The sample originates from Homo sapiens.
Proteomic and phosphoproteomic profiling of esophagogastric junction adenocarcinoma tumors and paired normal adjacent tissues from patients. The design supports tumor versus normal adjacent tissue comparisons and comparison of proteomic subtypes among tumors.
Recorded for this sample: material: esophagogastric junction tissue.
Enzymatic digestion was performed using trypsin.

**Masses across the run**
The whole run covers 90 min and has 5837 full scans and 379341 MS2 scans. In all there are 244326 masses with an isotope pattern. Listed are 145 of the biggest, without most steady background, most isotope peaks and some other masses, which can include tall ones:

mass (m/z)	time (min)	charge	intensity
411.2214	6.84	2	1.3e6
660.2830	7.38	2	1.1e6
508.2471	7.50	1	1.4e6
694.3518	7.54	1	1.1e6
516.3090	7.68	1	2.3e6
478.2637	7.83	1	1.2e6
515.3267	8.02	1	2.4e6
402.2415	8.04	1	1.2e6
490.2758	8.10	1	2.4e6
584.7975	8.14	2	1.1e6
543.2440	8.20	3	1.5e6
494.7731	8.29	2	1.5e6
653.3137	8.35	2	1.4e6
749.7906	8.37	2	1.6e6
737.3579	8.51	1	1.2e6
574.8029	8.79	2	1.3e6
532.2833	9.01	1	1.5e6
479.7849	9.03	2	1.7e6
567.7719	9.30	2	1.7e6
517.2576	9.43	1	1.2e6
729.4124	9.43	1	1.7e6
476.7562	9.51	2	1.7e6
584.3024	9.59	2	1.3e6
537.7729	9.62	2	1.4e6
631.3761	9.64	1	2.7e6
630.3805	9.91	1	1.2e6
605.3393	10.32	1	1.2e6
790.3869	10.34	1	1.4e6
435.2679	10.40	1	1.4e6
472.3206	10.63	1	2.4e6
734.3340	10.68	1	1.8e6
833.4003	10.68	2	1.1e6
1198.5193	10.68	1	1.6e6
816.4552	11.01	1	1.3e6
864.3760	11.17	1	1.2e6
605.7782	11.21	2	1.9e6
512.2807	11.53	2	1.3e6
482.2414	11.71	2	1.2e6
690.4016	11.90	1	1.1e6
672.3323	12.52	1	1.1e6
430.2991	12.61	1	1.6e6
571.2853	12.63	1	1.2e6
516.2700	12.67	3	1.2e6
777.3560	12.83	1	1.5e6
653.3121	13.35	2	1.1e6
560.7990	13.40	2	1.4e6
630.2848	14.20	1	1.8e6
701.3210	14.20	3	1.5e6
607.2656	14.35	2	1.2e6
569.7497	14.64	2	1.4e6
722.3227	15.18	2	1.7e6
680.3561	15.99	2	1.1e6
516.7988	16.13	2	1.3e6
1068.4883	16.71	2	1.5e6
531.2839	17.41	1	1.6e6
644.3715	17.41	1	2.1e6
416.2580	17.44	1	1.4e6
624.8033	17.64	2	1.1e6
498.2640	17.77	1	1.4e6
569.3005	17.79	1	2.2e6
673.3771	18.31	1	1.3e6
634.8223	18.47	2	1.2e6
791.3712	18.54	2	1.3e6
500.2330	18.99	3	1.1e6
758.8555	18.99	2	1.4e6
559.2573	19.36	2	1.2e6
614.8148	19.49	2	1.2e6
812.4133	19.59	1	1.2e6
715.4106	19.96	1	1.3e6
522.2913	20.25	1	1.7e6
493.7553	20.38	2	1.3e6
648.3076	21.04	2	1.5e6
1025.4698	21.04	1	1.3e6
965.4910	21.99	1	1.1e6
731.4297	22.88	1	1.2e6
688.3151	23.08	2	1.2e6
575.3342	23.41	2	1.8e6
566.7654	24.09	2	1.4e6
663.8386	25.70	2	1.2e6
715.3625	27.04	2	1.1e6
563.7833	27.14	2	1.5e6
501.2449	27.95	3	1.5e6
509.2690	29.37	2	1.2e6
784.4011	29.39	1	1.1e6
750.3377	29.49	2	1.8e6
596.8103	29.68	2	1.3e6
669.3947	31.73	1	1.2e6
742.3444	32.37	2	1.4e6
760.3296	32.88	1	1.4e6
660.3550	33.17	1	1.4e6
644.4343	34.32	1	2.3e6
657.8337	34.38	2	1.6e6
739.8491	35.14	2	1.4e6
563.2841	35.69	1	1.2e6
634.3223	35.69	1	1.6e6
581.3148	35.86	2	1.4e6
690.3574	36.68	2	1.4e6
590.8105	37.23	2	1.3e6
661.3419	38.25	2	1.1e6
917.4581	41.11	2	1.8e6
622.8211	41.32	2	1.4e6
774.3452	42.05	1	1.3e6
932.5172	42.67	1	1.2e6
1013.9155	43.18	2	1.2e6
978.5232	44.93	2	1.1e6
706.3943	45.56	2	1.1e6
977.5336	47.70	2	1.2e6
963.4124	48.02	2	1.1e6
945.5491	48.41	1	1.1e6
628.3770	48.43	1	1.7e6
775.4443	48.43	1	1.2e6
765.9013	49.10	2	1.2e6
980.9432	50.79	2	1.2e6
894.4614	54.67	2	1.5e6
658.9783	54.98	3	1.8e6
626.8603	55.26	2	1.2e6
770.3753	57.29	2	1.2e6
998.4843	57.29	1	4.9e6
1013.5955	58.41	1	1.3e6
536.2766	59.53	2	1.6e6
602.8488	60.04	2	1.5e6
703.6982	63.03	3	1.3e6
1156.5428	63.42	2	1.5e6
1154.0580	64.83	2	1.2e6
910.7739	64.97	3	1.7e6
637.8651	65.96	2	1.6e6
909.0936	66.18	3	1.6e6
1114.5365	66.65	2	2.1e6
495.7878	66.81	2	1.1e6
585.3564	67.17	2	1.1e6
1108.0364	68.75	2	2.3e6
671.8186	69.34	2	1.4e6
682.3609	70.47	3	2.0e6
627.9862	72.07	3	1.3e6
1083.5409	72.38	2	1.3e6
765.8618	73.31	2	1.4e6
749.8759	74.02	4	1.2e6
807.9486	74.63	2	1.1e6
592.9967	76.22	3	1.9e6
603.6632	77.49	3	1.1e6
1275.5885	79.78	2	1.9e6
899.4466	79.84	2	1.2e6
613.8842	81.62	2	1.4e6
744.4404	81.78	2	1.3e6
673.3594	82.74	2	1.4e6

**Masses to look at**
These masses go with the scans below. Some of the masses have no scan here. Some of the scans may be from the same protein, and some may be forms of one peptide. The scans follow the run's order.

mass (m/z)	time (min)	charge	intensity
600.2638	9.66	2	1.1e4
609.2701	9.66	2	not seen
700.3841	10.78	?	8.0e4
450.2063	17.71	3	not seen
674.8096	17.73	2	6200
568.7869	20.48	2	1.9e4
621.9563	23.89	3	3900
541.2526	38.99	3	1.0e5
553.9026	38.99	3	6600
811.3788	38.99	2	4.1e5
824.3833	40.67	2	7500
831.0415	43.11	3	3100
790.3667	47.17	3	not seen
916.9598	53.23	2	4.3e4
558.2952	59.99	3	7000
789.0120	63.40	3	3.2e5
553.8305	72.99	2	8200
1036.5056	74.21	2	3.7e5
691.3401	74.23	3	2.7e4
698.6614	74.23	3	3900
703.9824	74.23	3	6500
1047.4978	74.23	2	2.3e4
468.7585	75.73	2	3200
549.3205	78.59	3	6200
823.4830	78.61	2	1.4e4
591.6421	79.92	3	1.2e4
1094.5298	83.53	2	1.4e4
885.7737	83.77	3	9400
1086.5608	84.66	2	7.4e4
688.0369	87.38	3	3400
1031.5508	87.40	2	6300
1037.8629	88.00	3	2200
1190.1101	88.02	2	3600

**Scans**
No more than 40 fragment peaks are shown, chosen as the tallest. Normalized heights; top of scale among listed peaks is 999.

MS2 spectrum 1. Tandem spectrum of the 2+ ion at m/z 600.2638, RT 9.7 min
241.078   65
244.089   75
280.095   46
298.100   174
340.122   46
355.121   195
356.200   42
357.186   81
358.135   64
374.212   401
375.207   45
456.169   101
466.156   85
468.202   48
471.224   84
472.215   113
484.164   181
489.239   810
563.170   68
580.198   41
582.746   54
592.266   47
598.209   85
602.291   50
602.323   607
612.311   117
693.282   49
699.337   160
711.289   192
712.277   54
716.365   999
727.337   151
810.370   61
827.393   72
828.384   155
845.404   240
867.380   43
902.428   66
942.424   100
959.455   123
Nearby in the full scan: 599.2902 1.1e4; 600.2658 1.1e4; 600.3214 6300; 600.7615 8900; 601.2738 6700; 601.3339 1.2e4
Ranked matches:
1. [-18.0106]-EEGGENLDQAR (75%)
From: Annexin A6 (ANXA6, P08133), if the peptide is right
Annotated peaks: b2 (241.078); internal EN (244.089); b3-H2O (280.095); b3 (298.100); b4 (355.121); y3-H2O (356.200); y3-NH3 (357.186); internal GGEN (358.135); y3 (374.212); a5 (456.169); b5-H2O (466.156); y4-H2O (471.224); y4-NH3 (472.215); b5 (484.164); y4 (489.239); b6-H2O (580.198); b6 (598.209); y5 (602.323); b7-H2O (693.282); y6-NH3 (699.337); b7 (711.289); y6 (716.365); y7-H2O (827.393); y7-NH3 (828.384); y7 (845.404); y8 (902.428); y9-NH3 (942.424); y9 (959.455)

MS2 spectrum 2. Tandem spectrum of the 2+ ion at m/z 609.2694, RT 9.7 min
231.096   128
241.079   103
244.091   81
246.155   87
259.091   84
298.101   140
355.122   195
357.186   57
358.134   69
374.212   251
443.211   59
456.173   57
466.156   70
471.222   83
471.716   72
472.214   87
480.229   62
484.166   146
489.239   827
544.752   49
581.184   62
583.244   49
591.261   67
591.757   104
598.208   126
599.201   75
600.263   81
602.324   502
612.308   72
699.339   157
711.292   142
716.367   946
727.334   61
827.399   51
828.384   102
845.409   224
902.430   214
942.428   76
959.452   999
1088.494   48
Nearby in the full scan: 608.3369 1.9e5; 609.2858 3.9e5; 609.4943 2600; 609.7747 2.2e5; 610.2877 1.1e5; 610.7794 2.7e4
Ranked matches:
1. EEGGENLDQAR (99%)
From: Annexin A6 (ANXA6, P08133)
Annotated peaks: a2 (231.096); b2-H2O (241.079); internal EN (244.091); y2 (246.155); b2 (259.091); b3-H2O (298.101); b4-H2O (355.122); y3-NH3 (357.186); internal GGEN (358.134); y3 (374.212); internal NLDQ (471.222); y9-NH3²⁺ (471.716); y4-NH3 (472.214); y9²⁺ (480.229); b5-H2O (484.166); y4 (489.239); y10²⁺ (544.752); b6-H2O (598.208); precursor-H2O²⁺ (600.263); y5 (602.324); y6-NH3 (699.339); b7-H2O (711.292); y6 (716.367); y7-H2O (827.399); y7-NH3 (828.384); y7 (845.409); y8 (902.430); y9-NH3 (942.428); y9 (959.452); y10 (1088.494)

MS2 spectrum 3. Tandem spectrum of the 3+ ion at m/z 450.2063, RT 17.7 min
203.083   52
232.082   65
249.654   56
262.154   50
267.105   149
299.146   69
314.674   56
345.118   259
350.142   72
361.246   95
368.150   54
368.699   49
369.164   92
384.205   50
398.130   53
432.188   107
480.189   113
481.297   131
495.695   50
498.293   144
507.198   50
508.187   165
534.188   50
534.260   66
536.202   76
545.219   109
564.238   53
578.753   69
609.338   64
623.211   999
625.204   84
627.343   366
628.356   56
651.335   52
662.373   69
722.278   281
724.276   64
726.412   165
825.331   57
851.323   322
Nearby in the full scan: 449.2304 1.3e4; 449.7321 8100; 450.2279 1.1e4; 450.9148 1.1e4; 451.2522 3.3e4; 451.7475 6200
Ranked matches:
1. M[+15.9949]T[-18.0106]NYDVEHTIK (45%)
2. M[+15.9949]TNYD[-18.0106]VEHTIK (40%)
From: Annexin A6 (ANXA6, P08133)
Annotated peaks, taking the likeliest candidate: a2 (203.083); y4²⁺ (249.654); internal EH (267.105); b3 (345.118); y3 (361.246); a4 (480.189); b4 (508.187); b9²⁺ (545.219); y5-H2O (609.338); b5 (623.211); y5 (627.343); b6 (722.278); y6 (726.412); b7 (851.323)

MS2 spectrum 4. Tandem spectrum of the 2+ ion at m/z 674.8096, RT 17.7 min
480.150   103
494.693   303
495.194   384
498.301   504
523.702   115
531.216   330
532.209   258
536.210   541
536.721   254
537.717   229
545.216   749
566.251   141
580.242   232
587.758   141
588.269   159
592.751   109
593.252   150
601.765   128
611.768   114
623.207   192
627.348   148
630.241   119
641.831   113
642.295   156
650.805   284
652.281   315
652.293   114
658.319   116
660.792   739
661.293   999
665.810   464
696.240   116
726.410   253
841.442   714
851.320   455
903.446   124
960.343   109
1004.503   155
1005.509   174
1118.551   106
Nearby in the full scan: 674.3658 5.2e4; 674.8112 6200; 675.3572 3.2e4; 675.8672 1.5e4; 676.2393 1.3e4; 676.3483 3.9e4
Ranked matches: unassigned

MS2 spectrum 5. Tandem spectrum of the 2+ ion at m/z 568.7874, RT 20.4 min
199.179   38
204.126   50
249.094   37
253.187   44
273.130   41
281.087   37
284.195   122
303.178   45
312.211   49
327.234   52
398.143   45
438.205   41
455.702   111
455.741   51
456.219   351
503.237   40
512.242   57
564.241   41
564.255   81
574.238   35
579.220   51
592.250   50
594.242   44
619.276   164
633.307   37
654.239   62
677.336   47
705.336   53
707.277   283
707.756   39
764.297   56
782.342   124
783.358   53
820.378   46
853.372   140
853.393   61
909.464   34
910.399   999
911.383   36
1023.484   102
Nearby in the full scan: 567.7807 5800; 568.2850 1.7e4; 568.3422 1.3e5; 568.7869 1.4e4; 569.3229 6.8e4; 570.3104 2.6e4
Ranked matches:
1. LLGAYYHDGK (99%)
From: Serine/threonine-protein kinase 10 (STK10, O94804)
Annotated peaks: a2 (199.179); b3 (284.195); y4-H2O (438.205); y8²⁺ (455.702); y4 (456.219); y9-H2O²⁺ (503.237); y9²⁺ (512.242); internal YYHD (579.220); y5 (619.276); y6 (782.342); y7 (853.393); y8 (910.399); y9 (1023.484)

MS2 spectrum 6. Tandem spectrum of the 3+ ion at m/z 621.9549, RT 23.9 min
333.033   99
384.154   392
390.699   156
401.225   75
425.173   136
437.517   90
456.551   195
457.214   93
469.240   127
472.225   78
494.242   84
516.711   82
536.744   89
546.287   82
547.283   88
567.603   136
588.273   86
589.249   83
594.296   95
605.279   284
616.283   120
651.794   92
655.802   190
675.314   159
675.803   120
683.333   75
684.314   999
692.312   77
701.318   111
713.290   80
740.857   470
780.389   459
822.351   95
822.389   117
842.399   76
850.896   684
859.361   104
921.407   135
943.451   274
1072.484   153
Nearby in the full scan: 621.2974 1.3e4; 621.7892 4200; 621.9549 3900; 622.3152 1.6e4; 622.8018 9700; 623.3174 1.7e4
Ranked matches:
1. YGYIGTHEYPHFSHR (99%)
From: 2'-5'-oligoadenylate synthase 1 (OAS1, P00973)
Annotated peaks: b3 (384.154); y6²⁺ (390.699); internal GTHE (425.173); y7²⁺ (472.225); y12³⁺ (494.242); y8²⁺ (536.744); y14³⁺ (567.603); y9²⁺ (605.279); precursor-NH3³⁺ (616.283); y10²⁺ (655.802); y11-H2O²⁺ (675.314); y11-NH3²⁺ (675.803); y5 (683.333); y11²⁺ (684.314); y12²⁺ (740.857); y6 (780.389); y13²⁺ (822.389); y14²⁺ (850.896); b8 (921.407); y7 (943.451); y8 (1072.484)

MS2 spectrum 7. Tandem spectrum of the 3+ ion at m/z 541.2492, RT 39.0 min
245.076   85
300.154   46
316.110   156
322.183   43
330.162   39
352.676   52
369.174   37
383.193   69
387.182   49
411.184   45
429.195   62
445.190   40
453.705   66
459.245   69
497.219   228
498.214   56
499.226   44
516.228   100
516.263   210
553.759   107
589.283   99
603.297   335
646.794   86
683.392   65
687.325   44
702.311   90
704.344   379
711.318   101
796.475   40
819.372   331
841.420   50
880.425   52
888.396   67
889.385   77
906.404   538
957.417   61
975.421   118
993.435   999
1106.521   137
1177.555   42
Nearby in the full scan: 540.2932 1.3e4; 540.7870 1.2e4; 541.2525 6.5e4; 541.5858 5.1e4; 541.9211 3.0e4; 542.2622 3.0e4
Ranked matches:
1. SLEDALSSDTSGHFR (99%)
From: Annexin A6 (ANXA6, P08133)
Annotated peaks: internal ED (245.076); internal DAL (300.154); internal EDA (316.110); y2 (322.183); b3 (330.162); y6²⁺ (352.676); internal LEDA (429.195); b4 (445.190); y8²⁺ (453.705); y3 (459.245); y9²⁺ (497.219); b5-H2O (498.214); b5 (516.228); y4 (516.263); y10²⁺ (553.759); y11²⁺ (589.283); y5 (603.297); y12²⁺ (646.794); y6-NH3 (687.325); y13-H2O²⁺ (702.311); y6 (704.344); y13²⁺ (711.318); y7 (819.372); y8-H2O (888.396); y8 (906.404); y9-H2O (975.421); y9 (993.435); y10 (1106.521); y11 (1177.555)

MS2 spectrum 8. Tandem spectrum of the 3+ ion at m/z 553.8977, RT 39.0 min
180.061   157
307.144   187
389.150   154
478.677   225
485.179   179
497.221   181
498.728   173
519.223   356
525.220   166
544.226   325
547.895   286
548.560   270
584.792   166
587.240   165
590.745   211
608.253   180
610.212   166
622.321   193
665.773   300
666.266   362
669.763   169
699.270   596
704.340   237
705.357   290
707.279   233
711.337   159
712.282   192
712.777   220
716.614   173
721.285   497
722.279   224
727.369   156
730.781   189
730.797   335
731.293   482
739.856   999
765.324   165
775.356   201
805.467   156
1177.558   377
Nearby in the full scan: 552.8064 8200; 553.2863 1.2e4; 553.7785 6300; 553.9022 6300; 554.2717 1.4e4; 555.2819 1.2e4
Ranked matches:
1. SLEDALSSDTSGHFR with a calcium ion in place of two protons (+37.947 Da) (unlocalised) (40%)
From: Annexin A6 (ANXA6, P08133), if the peptide is right
Annotated peaks: y9²⁺ (497.221); precursor-H2O³⁺ (547.895); y12²⁺ (665.773); b13²⁺ (669.763); y6 (704.340); y13-H2O²⁺ (721.285); y11 (1177.558)

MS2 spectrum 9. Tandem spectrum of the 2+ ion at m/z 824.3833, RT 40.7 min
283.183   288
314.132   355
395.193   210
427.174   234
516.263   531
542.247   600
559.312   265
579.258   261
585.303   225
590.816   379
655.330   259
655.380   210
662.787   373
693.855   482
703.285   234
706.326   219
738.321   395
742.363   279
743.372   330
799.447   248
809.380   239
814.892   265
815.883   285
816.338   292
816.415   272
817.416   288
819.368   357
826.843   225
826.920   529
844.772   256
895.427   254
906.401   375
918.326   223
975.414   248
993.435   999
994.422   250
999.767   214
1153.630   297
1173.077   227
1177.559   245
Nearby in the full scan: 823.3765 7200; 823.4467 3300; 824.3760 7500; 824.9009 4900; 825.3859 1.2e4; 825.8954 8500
Ranked matches: unidentified

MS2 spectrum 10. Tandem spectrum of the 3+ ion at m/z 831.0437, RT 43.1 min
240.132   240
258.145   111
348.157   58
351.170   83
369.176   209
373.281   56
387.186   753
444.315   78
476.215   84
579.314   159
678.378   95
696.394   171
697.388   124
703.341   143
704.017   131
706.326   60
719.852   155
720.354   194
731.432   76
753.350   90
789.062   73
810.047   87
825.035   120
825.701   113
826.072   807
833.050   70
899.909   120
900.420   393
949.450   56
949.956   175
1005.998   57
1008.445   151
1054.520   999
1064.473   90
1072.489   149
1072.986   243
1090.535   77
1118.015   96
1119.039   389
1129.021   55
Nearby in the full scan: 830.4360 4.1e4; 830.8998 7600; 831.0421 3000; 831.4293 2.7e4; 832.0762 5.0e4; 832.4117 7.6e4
Ranked matches:
1. M[+15.9949]SLQTDEDEHSIEMHLPYTAK (90%)
From: Protein MEMO1 (MEMO1, Q9Y316)
Annotated peaks: b3 (348.157); b4 (476.215); y5 (579.314); precursor-H2O³⁺ (825.035); y15²⁺ (900.420); y17²⁺ (1008.445); y18²⁺ (1072.489); y18²⁺ 13C (1072.986); y19²⁺ (1129.021)

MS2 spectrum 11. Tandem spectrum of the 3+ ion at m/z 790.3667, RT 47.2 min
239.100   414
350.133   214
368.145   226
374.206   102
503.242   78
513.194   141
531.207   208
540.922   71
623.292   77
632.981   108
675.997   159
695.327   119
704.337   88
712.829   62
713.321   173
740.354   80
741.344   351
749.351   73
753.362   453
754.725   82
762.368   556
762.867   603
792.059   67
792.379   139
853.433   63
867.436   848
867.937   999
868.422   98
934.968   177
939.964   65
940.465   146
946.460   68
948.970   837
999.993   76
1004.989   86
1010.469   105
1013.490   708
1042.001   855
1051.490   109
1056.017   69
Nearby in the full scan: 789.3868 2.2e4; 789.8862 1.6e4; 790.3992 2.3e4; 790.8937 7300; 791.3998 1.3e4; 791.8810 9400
Ranked matches: no confident match

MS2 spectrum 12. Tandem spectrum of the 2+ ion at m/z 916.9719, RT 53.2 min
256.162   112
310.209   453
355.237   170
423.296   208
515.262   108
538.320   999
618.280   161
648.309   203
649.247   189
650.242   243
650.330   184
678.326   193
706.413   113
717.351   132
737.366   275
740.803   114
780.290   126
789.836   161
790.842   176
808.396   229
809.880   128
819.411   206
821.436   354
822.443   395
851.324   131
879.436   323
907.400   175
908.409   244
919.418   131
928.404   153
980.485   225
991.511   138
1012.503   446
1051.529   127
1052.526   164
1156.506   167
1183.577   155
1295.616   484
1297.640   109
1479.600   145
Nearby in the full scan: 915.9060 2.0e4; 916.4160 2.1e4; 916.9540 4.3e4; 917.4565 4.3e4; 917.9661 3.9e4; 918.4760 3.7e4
Ranked matches:
1. PVILDPADPTGNLGGGDPK (90%)
From: 2'-5'-oligoadenylate synthase 1 (OAS1, P00973)
Annotated peaks: b3 (310.209); b4 (423.296); b5 (538.320); y14²⁺ (648.309); b7 (706.413); b8 (821.436); y11 (1012.503); y14 (1295.616)

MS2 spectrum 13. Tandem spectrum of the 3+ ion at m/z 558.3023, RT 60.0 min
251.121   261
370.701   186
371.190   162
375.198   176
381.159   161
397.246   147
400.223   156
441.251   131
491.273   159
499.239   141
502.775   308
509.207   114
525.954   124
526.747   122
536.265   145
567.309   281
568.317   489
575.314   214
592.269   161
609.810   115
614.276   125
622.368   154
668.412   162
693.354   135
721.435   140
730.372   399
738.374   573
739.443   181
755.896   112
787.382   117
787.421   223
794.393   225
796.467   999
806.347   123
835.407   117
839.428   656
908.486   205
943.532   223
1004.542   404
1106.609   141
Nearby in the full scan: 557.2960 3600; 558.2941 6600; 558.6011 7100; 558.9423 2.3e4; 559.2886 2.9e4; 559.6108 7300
Ranked matches:
1. VPEIQYFGASALHIK (90%)
From: Importin-13 (IPO13, O94829)
Annotated peaks: internal EIQ (371.190); b5 (567.309); y6 (668.412); y7-H2O (721.435); b6 (730.372); y7 (739.443); y14²⁺ (787.421); y8 (796.467); y9 (943.532); y10 (1106.609)

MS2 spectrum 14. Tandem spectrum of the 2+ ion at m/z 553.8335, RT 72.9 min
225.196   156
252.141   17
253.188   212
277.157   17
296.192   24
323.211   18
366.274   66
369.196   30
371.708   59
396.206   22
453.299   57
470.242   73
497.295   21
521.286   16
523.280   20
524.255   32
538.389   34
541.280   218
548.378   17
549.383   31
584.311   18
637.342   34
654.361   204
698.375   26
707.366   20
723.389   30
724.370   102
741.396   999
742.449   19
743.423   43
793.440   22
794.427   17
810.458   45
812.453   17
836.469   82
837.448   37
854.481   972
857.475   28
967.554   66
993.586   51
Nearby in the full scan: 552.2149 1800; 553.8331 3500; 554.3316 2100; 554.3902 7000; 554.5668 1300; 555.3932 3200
Ranked matches:
1. [+26.0157]-ILISLATGHR (75%)
From: Annexin A6 (ANXA6, P08133), if the peptide is right
Annotated peaks: a2 (225.196); b2 (253.188); b3 (366.274); y3 (369.196); b4 (453.299); y4 (470.242); y5-NH3 (524.255); y5 (541.280); b5-H2O (548.378); y6-NH3 (637.342); y6 (654.361); y7-H2O (723.389); y7-NH3 (724.370); y7 (741.396); y8-H2O (836.469); y8-NH3 (837.448); y8 (854.481); y9 (967.554)

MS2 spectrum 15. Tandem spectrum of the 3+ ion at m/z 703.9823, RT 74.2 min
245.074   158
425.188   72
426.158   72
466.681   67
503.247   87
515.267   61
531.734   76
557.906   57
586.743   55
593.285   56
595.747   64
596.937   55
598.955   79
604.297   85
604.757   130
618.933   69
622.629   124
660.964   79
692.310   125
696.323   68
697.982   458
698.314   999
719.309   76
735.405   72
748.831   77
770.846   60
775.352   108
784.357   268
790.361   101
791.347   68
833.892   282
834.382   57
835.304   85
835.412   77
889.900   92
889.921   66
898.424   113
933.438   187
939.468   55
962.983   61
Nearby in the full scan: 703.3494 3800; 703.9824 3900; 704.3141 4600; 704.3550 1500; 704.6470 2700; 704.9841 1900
Ranked matches:
1. EDAQVAAEILEIADTPSGDK, carrying a calcium ion in place of two protons (+37.947 Da) at an undetermined site (40%)
From: Annexin A6 (ANXA6, P08133), if the peptide is right
Annotated peaks: b2 (245.074); b4-H2O (426.158); y5 (503.247); y6 (604.297); y18³⁺ (622.629); precursor-H2O³⁺ (697.982); precursor-NH3³⁺ (698.314); y7 (719.309); y14²⁺ (748.831); y15-H2O²⁺ (775.352); y15²⁺ (784.357); y8 (790.361); y16²⁺ (833.892); y18²⁺ (933.438)

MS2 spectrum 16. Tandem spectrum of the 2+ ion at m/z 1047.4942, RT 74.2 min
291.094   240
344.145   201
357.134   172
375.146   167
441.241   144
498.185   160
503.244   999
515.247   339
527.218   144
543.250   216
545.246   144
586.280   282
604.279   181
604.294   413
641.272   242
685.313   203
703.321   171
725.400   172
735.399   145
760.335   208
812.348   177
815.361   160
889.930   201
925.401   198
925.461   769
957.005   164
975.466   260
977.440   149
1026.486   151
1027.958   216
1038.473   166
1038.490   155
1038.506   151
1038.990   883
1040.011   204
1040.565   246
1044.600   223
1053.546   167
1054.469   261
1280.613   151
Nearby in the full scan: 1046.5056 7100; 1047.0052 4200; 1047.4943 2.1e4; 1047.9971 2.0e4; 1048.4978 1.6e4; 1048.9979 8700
Ranked matches:
1. EDAQVAAEILEIADTPSGDK, carrying a sodium ion in place of a proton (+21.982 Da) at an undetermined site (35%)
From: Annexin A6 (ANXA6, P08133), if the peptide is right
Annotated peaks: y5 (503.244); a5 (515.247); b5 (543.250); y6-H2O (586.280); y6 (604.294); b7 (685.313); y17²⁺ (889.930); y18²⁺ (925.461); precursor-H2O²⁺ (1038.490); precursor-NH3²⁺ (1038.990); y10 (1054.469); y12 (1280.613)

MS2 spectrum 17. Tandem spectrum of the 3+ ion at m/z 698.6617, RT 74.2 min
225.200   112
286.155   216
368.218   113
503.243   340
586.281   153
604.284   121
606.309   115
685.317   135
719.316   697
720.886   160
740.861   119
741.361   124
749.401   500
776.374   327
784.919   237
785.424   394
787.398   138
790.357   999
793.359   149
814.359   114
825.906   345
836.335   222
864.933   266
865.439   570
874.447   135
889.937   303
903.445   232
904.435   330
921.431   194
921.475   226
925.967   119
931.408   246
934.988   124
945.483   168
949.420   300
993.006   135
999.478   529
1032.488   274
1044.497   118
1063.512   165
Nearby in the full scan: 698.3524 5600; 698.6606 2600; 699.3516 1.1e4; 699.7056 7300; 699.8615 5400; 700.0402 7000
Ranked matches:
1. EDAQVAAEILEIADTPSGDK with a sodium ion in place of a proton (+21.982 Da) (unlocalised) (90%)
From: Annexin A6 (ANXA6, P08133)
Annotated peaks: y5 (503.243); y6-H2O (586.281); y6 (604.284); b7 (685.317); y7 (719.316); y14²⁺ (740.861); y14²⁺ 13C (741.361); y15²⁺ (776.374); y8 (790.357); y16²⁺ (825.906); b8 (836.335); y17²⁺ (889.937); y9 (903.445); b9-H2O (931.408); b9 (949.420); y10 (1032.488); b10-H2O (1044.497)

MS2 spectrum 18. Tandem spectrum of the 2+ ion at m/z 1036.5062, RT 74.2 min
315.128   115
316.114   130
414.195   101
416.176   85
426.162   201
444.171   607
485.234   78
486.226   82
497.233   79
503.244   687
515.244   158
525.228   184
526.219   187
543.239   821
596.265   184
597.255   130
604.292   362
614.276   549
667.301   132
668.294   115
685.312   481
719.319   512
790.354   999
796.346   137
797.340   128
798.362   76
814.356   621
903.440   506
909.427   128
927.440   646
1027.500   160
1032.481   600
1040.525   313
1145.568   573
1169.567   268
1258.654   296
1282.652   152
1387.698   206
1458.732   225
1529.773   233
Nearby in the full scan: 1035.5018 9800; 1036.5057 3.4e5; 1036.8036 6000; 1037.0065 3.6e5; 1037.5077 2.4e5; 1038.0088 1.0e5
Relative to scan 17, this peptide measures about 21.97 Da lighter. The peaks in common include that scan's b7, y5, y6, y7, y8, y9 and y10. Shifted by that mass: scan 17's b8 to 814.356, b9 to 927.440.
Ranked matches:
1. EDAQVAAEILEIADTPSGDK (99%)
From: Annexin A6 (ANXA6, P08133)
Annotated peaks: internal DAQ (315.128); b3 (316.114); internal DAQV (414.195); a4 (416.176); b4-H2O (426.162); b4 (444.171); y5-H2O (485.234); y5 (503.244); a5 (515.244); b5-H2O (525.228); b5 (543.239); b6-H2O (596.265); b6-NH3 (597.255); y6 (604.292); b6 (614.276); b7-H2O (667.301); b7-NH3 (668.294); b7 (685.312); y7 (719.319); y8 (790.354); b8-H2O (796.346); b8 (814.356); y9 (903.440); b9-H2O (909.427); b9 (927.440); precursor-H2O²⁺ (1027.500); y10 (1032.481); b10 (1040.525); y11 (1145.568); b11 (1169.567); y12 (1258.654); b12 (1282.652); y13 (1387.698); y14 (1458.732); y15 (1529.773)

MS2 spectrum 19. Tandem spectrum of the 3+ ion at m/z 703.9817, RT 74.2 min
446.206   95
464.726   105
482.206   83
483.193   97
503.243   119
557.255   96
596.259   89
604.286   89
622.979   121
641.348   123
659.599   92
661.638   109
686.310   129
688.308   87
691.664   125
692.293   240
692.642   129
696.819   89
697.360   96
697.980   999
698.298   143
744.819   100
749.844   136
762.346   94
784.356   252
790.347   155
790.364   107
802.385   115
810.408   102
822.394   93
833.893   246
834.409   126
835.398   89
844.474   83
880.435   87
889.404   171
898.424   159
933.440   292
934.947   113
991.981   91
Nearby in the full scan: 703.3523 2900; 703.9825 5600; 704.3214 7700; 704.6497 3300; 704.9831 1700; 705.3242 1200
Ranked matches:
1. EDAQVAAEILEIADTPSGDK with a calcium ion in place of two protons (+37.947 Da) (unlocalised) (40%)
From: Annexin A6 (ANXA6, P08133), if the peptide is right
Annotated peaks: y5 (503.243); b6-H2O (596.259); y6 (604.286); precursor-H2O³⁺ (697.980); y15²⁺ (784.356); y8 (790.364); y16²⁺ (833.893); y17-NH3²⁺ (889.404); y18²⁺ (933.440)

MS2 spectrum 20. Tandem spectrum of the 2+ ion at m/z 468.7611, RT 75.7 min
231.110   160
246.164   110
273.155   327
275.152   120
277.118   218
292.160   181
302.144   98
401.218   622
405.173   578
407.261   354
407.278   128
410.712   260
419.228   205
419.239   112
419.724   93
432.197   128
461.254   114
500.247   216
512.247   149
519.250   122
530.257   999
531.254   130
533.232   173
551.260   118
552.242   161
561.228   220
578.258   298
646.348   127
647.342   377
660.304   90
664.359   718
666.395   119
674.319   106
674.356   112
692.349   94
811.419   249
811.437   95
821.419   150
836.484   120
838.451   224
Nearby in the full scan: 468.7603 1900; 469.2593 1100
Ranked matches:
1. [+26.0157]-VFQEFIK (90%)
From: Annexin A6 (ANXA6, P08133)
Annotated peaks: b2 (273.155); internal EF (277.118); b3 (401.218); internal FQE (405.173); y3 (407.261); b4-H2O (512.247); b4 (530.257); internal FQEF (552.242); y5-H2O (646.348); y5-NH3 (647.342); b5-NH3 (660.304); y5 (664.359); y6 (811.437)

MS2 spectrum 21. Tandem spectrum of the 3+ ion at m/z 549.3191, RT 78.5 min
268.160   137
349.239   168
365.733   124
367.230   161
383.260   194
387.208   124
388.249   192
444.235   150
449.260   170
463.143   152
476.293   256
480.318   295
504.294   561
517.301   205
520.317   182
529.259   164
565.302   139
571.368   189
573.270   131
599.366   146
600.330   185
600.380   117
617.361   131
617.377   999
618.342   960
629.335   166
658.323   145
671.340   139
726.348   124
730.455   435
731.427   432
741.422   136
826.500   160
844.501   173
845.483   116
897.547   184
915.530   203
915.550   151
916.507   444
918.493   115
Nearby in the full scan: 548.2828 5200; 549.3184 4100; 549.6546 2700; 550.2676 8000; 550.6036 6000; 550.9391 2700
Ranked matches:
1. HPIGVLLNAITELQK (99%)
From: Protein MEMO1 (MEMO1, Q9Y316)
Annotated peaks: b7²⁺ (365.733); internal PIGV (367.230); b4-H2O (387.208); y3 (388.249); b9-H2O²⁺ (449.260); a5 (476.293); internal PIGVL (480.318); b5 (504.294); y4 (517.301); b6-H2O (599.366); y5-H2O (600.330); b6 (617.377); y5 (618.342); b7 (730.455); y6 (731.427); b14-H2O²⁺ (741.422); b8-H2O (826.500); b8 (844.501); b9-H2O (897.547); b9 (915.550); y8 (916.507)

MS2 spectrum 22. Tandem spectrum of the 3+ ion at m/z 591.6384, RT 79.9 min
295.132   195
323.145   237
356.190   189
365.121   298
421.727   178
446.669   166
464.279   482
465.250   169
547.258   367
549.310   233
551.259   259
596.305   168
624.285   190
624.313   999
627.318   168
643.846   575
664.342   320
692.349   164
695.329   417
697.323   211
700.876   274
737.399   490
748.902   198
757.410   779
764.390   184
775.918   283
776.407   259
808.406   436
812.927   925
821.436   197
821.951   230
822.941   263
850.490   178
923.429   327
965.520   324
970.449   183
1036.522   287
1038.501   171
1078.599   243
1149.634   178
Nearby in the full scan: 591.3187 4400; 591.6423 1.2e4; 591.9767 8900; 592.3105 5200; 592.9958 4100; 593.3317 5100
Ranked matches:
1. MQINHAIDIIC[+57.0215]GFLK (99%)
From: 2'-5'-oligoadenylate synthase 1 (OAS1, P00973)
Annotated peaks: internal NHA (323.145); internal QIN (356.190); y4 (464.279); b5 (624.285); y5 (624.313); y11²⁺ (643.846); y12-NH3²⁺ (692.349); b6 (695.329); y12²⁺ (700.876); y6 (737.399); y13-NH3²⁺ (748.902); y13²⁺ (757.410); b7 (808.406); y14-NH3²⁺ (812.927); y14²⁺ (821.436); y7 (850.490); b8 (923.429); y8 (965.520); b9 (1036.522); y9 (1078.599); y10 (1149.634)

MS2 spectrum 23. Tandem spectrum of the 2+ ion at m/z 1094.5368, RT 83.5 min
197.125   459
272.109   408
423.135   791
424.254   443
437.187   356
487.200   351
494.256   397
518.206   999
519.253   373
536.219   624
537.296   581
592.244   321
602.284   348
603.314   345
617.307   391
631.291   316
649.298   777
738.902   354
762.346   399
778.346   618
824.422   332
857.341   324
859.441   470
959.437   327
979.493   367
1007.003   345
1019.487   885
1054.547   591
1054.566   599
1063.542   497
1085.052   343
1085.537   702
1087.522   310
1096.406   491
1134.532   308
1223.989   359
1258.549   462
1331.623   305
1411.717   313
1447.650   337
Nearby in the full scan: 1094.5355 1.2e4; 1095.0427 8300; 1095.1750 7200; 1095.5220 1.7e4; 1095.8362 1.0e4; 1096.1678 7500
Ranked matches:
1. M[+15.9949]GMSIIEQLDPVSFSNYLK (65%)
2. MGM[+15.9949]SIIEQLDPVSFSNYLK (25%)
From: Protein MEMO1 (MEMO1, Q9Y316)
Annotated peaks, taking the likeliest candidate: b4 (423.135); b5-H2O (518.206); b5 (536.219); y4 (537.296); b6-H2O (631.291); b6 (649.298); b7 (778.346); b9 (1019.487); y9 (1054.566); precursor-H2O²⁺ (1085.537); b10 (1134.532)

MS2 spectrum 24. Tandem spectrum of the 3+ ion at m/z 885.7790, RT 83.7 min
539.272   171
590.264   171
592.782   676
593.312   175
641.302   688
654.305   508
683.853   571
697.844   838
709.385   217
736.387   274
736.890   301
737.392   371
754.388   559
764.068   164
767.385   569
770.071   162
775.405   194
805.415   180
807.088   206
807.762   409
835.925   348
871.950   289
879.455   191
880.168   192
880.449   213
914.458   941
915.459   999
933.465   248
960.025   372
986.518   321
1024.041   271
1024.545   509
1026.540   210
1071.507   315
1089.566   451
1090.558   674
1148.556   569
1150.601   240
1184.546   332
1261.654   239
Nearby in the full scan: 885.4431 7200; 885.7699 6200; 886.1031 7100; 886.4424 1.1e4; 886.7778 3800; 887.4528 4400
Ranked matches:
1. LIATTHC[+57.0215]C[+57.0215]INPLLYAFLDGTFSK (90%)
From: C-C chemokine receptor-like 2 (CCRL2, O00421)
Annotated peaks: y5 (539.272); b10²⁺ (592.782); b11²⁺ (641.302); y6 (654.305); b12²⁺ (697.844); y13²⁺ (736.387); y13²⁺ 13C (736.890); y13²⁺ 13C2 (737.392); b13²⁺ (754.388); y7 (767.385); b14²⁺ (835.925); y8 (914.458); y8 13C (915.459); y10 (1148.556); b10 (1184.546); y11 (1261.654)

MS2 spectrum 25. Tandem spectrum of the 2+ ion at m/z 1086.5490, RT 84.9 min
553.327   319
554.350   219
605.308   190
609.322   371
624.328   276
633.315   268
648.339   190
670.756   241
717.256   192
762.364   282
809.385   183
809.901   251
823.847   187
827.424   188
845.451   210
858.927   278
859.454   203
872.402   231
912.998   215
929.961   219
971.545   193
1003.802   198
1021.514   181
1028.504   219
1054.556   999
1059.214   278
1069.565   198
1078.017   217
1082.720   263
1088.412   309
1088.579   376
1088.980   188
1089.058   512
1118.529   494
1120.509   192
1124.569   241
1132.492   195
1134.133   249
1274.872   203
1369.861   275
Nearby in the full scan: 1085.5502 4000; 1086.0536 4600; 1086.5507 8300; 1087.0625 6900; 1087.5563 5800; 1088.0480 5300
Ranked matches:
1. MGMSIIEQLDPVSFSNYLK (60%)
From: Protein MEMO1 (MEMO1, Q9Y316), if the peptide is right
Annotated peaks: y5 (624.328); b6 (633.315); b7 (762.364); b8-H2O (872.402); y9 (1054.556); precursor-NH3²⁺ (1078.017); b10 (1118.529)

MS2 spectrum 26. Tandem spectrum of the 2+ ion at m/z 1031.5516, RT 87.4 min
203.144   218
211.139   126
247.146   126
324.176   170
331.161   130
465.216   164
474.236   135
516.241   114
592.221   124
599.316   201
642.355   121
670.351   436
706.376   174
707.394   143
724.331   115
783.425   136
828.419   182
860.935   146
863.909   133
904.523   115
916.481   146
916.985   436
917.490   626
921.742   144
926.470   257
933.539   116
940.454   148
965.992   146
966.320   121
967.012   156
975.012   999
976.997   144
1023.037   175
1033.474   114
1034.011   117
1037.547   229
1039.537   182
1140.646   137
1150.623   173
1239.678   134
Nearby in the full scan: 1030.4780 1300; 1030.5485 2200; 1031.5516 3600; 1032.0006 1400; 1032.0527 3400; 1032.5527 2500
Ranked matches:
1. LPPQYALELLTVYAWER (99%)
From: 2'-5'-oligoadenylate synthase 1 (OAS1, P00973)
Annotated peaks: b2 (211.139); b5 (599.316); a6 (642.355); b6 (670.351); y5 (724.331); b7 (783.425); y15-H2O²⁺ (917.490); y15²⁺ (926.470); y16-H2O²⁺ (965.992); y16²⁺ (975.012); precursor-NH3²⁺ (1023.037); y8 (1037.547); y9 (1150.623); b11 (1239.678)

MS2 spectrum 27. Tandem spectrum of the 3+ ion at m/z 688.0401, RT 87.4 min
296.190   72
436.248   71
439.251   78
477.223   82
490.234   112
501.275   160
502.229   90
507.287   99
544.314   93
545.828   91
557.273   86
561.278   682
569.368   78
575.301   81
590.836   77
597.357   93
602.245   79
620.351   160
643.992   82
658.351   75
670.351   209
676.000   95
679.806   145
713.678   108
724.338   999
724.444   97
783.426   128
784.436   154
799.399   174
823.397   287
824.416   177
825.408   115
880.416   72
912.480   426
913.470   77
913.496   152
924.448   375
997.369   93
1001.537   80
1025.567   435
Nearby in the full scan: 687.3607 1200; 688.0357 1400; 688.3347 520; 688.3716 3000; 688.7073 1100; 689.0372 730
The same neutral mass as scan 26, at another charge and at about the same time. Recurring here: that scan's b6, b7 and y5.
Ranked matches:
1. LPPQYALELLTVYAWER (99%)
From: 2'-5'-oligoadenylate synthase 1 (OAS1, P00973)
Annotated peaks: b4 (436.248); y3 (490.234); y4 (561.278); b6 (670.351); y5 (724.338); b7 (783.426); y6 (823.397); b8 (912.480); y7 (924.448); b9 (1025.567)

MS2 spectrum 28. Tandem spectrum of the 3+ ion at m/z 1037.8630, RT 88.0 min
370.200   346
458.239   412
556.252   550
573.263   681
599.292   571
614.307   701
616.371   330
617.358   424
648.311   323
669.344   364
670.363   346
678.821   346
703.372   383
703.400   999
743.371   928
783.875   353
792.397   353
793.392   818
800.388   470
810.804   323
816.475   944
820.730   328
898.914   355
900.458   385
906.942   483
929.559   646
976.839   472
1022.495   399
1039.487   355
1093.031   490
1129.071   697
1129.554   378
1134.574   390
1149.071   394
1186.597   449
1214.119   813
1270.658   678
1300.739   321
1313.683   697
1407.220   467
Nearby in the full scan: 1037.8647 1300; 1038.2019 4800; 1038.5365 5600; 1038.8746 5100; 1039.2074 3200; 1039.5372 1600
Ranked matches:
1. ADIWSLGITLIEMAQIEPPHHELNPMR (60%)
From: Serine/threonine-protein kinase 10 (STK10, O94804), if the peptide is right
Annotated peaks: b5 (573.263); y10²⁺ (614.307); y11²⁺ (678.821); b7 (743.371); y23²⁺ (1313.683)
Another precursor seems to contribute: FPQHTIMAGNVVTGEMVEELILSGADIIK (3+, m/z 1038.20): y7 (703.400); y8 (816.475); y9 (929.559); y12 (1300.739)

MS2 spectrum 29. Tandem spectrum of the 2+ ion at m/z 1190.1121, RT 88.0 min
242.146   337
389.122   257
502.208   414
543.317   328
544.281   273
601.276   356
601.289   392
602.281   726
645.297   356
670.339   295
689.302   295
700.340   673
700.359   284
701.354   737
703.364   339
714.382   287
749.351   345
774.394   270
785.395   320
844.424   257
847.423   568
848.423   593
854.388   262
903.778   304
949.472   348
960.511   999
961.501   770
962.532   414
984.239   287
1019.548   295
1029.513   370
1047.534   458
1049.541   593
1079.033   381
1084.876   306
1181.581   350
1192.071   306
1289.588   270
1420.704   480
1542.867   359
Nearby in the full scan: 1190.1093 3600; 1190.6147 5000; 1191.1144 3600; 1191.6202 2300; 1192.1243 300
Ranked matches:
1. SDADLVVFLSPLTTFQDQLNR (90%)
From: 2'-5'-oligoadenylate synthase 1 (OAS1, P00973)
Annotated peaks: b5 (502.208); b6 (601.289); b7 (700.359); y12-H2O²⁺ (701.354); b8 (847.423); b8 13C (848.423); b9 (960.511); a10 (1019.548); b10-H2O (1029.513); b10 (1047.534); precursor-NH3²⁺ (1181.581)

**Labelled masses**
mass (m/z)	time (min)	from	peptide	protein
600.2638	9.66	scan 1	[-18.0106]-EEGGENLDQAR (uncertain)	ANXA6, if the peptide is right
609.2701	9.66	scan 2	EEGGENLDQAR	ANXA6
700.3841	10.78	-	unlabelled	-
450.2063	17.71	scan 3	M[+15.9949]T[-18.0106]NYDVEHTIK (site uncertain)	ANXA6
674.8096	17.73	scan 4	unlabelled	-
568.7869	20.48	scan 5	LLGAYYHDGK	STK10
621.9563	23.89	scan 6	YGYIGTHEYPHFSHR	OAS1
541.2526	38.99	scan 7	SLEDALSSDTSGHFR	ANXA6
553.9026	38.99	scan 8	SLEDALSSDTSGHFR with a calcium ion in place of two protons (+37.947 Da); the site is not settled (only a guess)	ANXA6, if the peptide is right
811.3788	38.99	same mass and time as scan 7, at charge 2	SLEDALSSDTSGHFR	ANXA6
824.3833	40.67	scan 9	unlabelled	-
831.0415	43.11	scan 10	M[+15.9949]SLQTDEDEHSIEMHLPYTAK	MEMO1
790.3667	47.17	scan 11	unlabelled	-
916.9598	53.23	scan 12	PVILDPADPTGNLGGGDPK	OAS1
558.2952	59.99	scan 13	VPEIQYFGASALHIK	IPO13
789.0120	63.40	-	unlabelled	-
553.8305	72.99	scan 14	[+26.0157]-ILISLATGHR (uncertain)	ANXA6, if the peptide is right
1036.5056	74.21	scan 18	EDAQVAAEILEIADTPSGDK	ANXA6
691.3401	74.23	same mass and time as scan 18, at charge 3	EDAQVAAEILEIADTPSGDK	ANXA6
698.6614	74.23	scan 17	EDAQVAAEILEIADTPSGDK and a sodium ion in place of a proton (+21.982 Da), position not fixed by the fragments	ANXA6
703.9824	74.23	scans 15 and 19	EDAQVAAEILEIADTPSGDK with a calcium ion in place of two protons (+37.947 Da) (unlocalised) (only a guess)	ANXA6, if the peptide is right
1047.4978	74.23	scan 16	EDAQVAAEILEIADTPSGDK, carrying a sodium ion in place of a proton (+21.982 Da) at an undetermined site (only a guess)	ANXA6, if the peptide is right
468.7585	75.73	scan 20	[+26.0157]-VFQEFIK	ANXA6
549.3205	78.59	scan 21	HPIGVLLNAITELQK	MEMO1
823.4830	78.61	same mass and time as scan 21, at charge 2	HPIGVLLNAITELQK	MEMO1
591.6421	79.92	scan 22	MQINHAIDIIC[+57.0215]GFLK	OAS1
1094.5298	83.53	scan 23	M[+15.9949]GMSIIEQLDPVSFSNYLK (site uncertain)	MEMO1
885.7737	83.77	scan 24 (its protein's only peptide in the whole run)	LIATTHC[+57.0215]C[+57.0215]INPLLYAFLDGTFSK	CCRL2 (rests on one peptide)
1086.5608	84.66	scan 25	MGMSIIEQLDPVSFSNYLK (uncertain)	MEMO1, if the peptide is right
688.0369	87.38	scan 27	LPPQYALELLTVYAWER	OAS1
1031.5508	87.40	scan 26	LPPQYALELLTVYAWER	OAS1
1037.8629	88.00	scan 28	ADIWSLGITLIEMAQIEPPHHELNPMR (uncertain)	STK10, if the peptide is right
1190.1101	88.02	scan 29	SDADLVVFLSPLTTFQDQLNR	OAS1

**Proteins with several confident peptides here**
- Scans 2, 3, 7, 17, 18 and 20: 5 peptides of Annexin A6 (ANXA6, P08133). These scans cover residues 484-498, 510-540 and 562-579 of its 673 residues. Scans 1, 8, 14, 15, 16 and 19 may belong here too.
- Scans 6, 12, 22, 26, 27 and 29: 5 peptides of 2'-5'-oligoadenylate synthase 1 (OAS1, P00973). These scans cover residues 28-42, 74-94, 226-242, 296-314 and 365-379 of its 400 residues.
- Scans 10, 21 and 23: 3 peptides of Protein MEMO1 (MEMO1, Q9Y316). These scans cover residues 122-142, 219-237 and 247-261 of its 297 residues. Scan 25 may belong here too.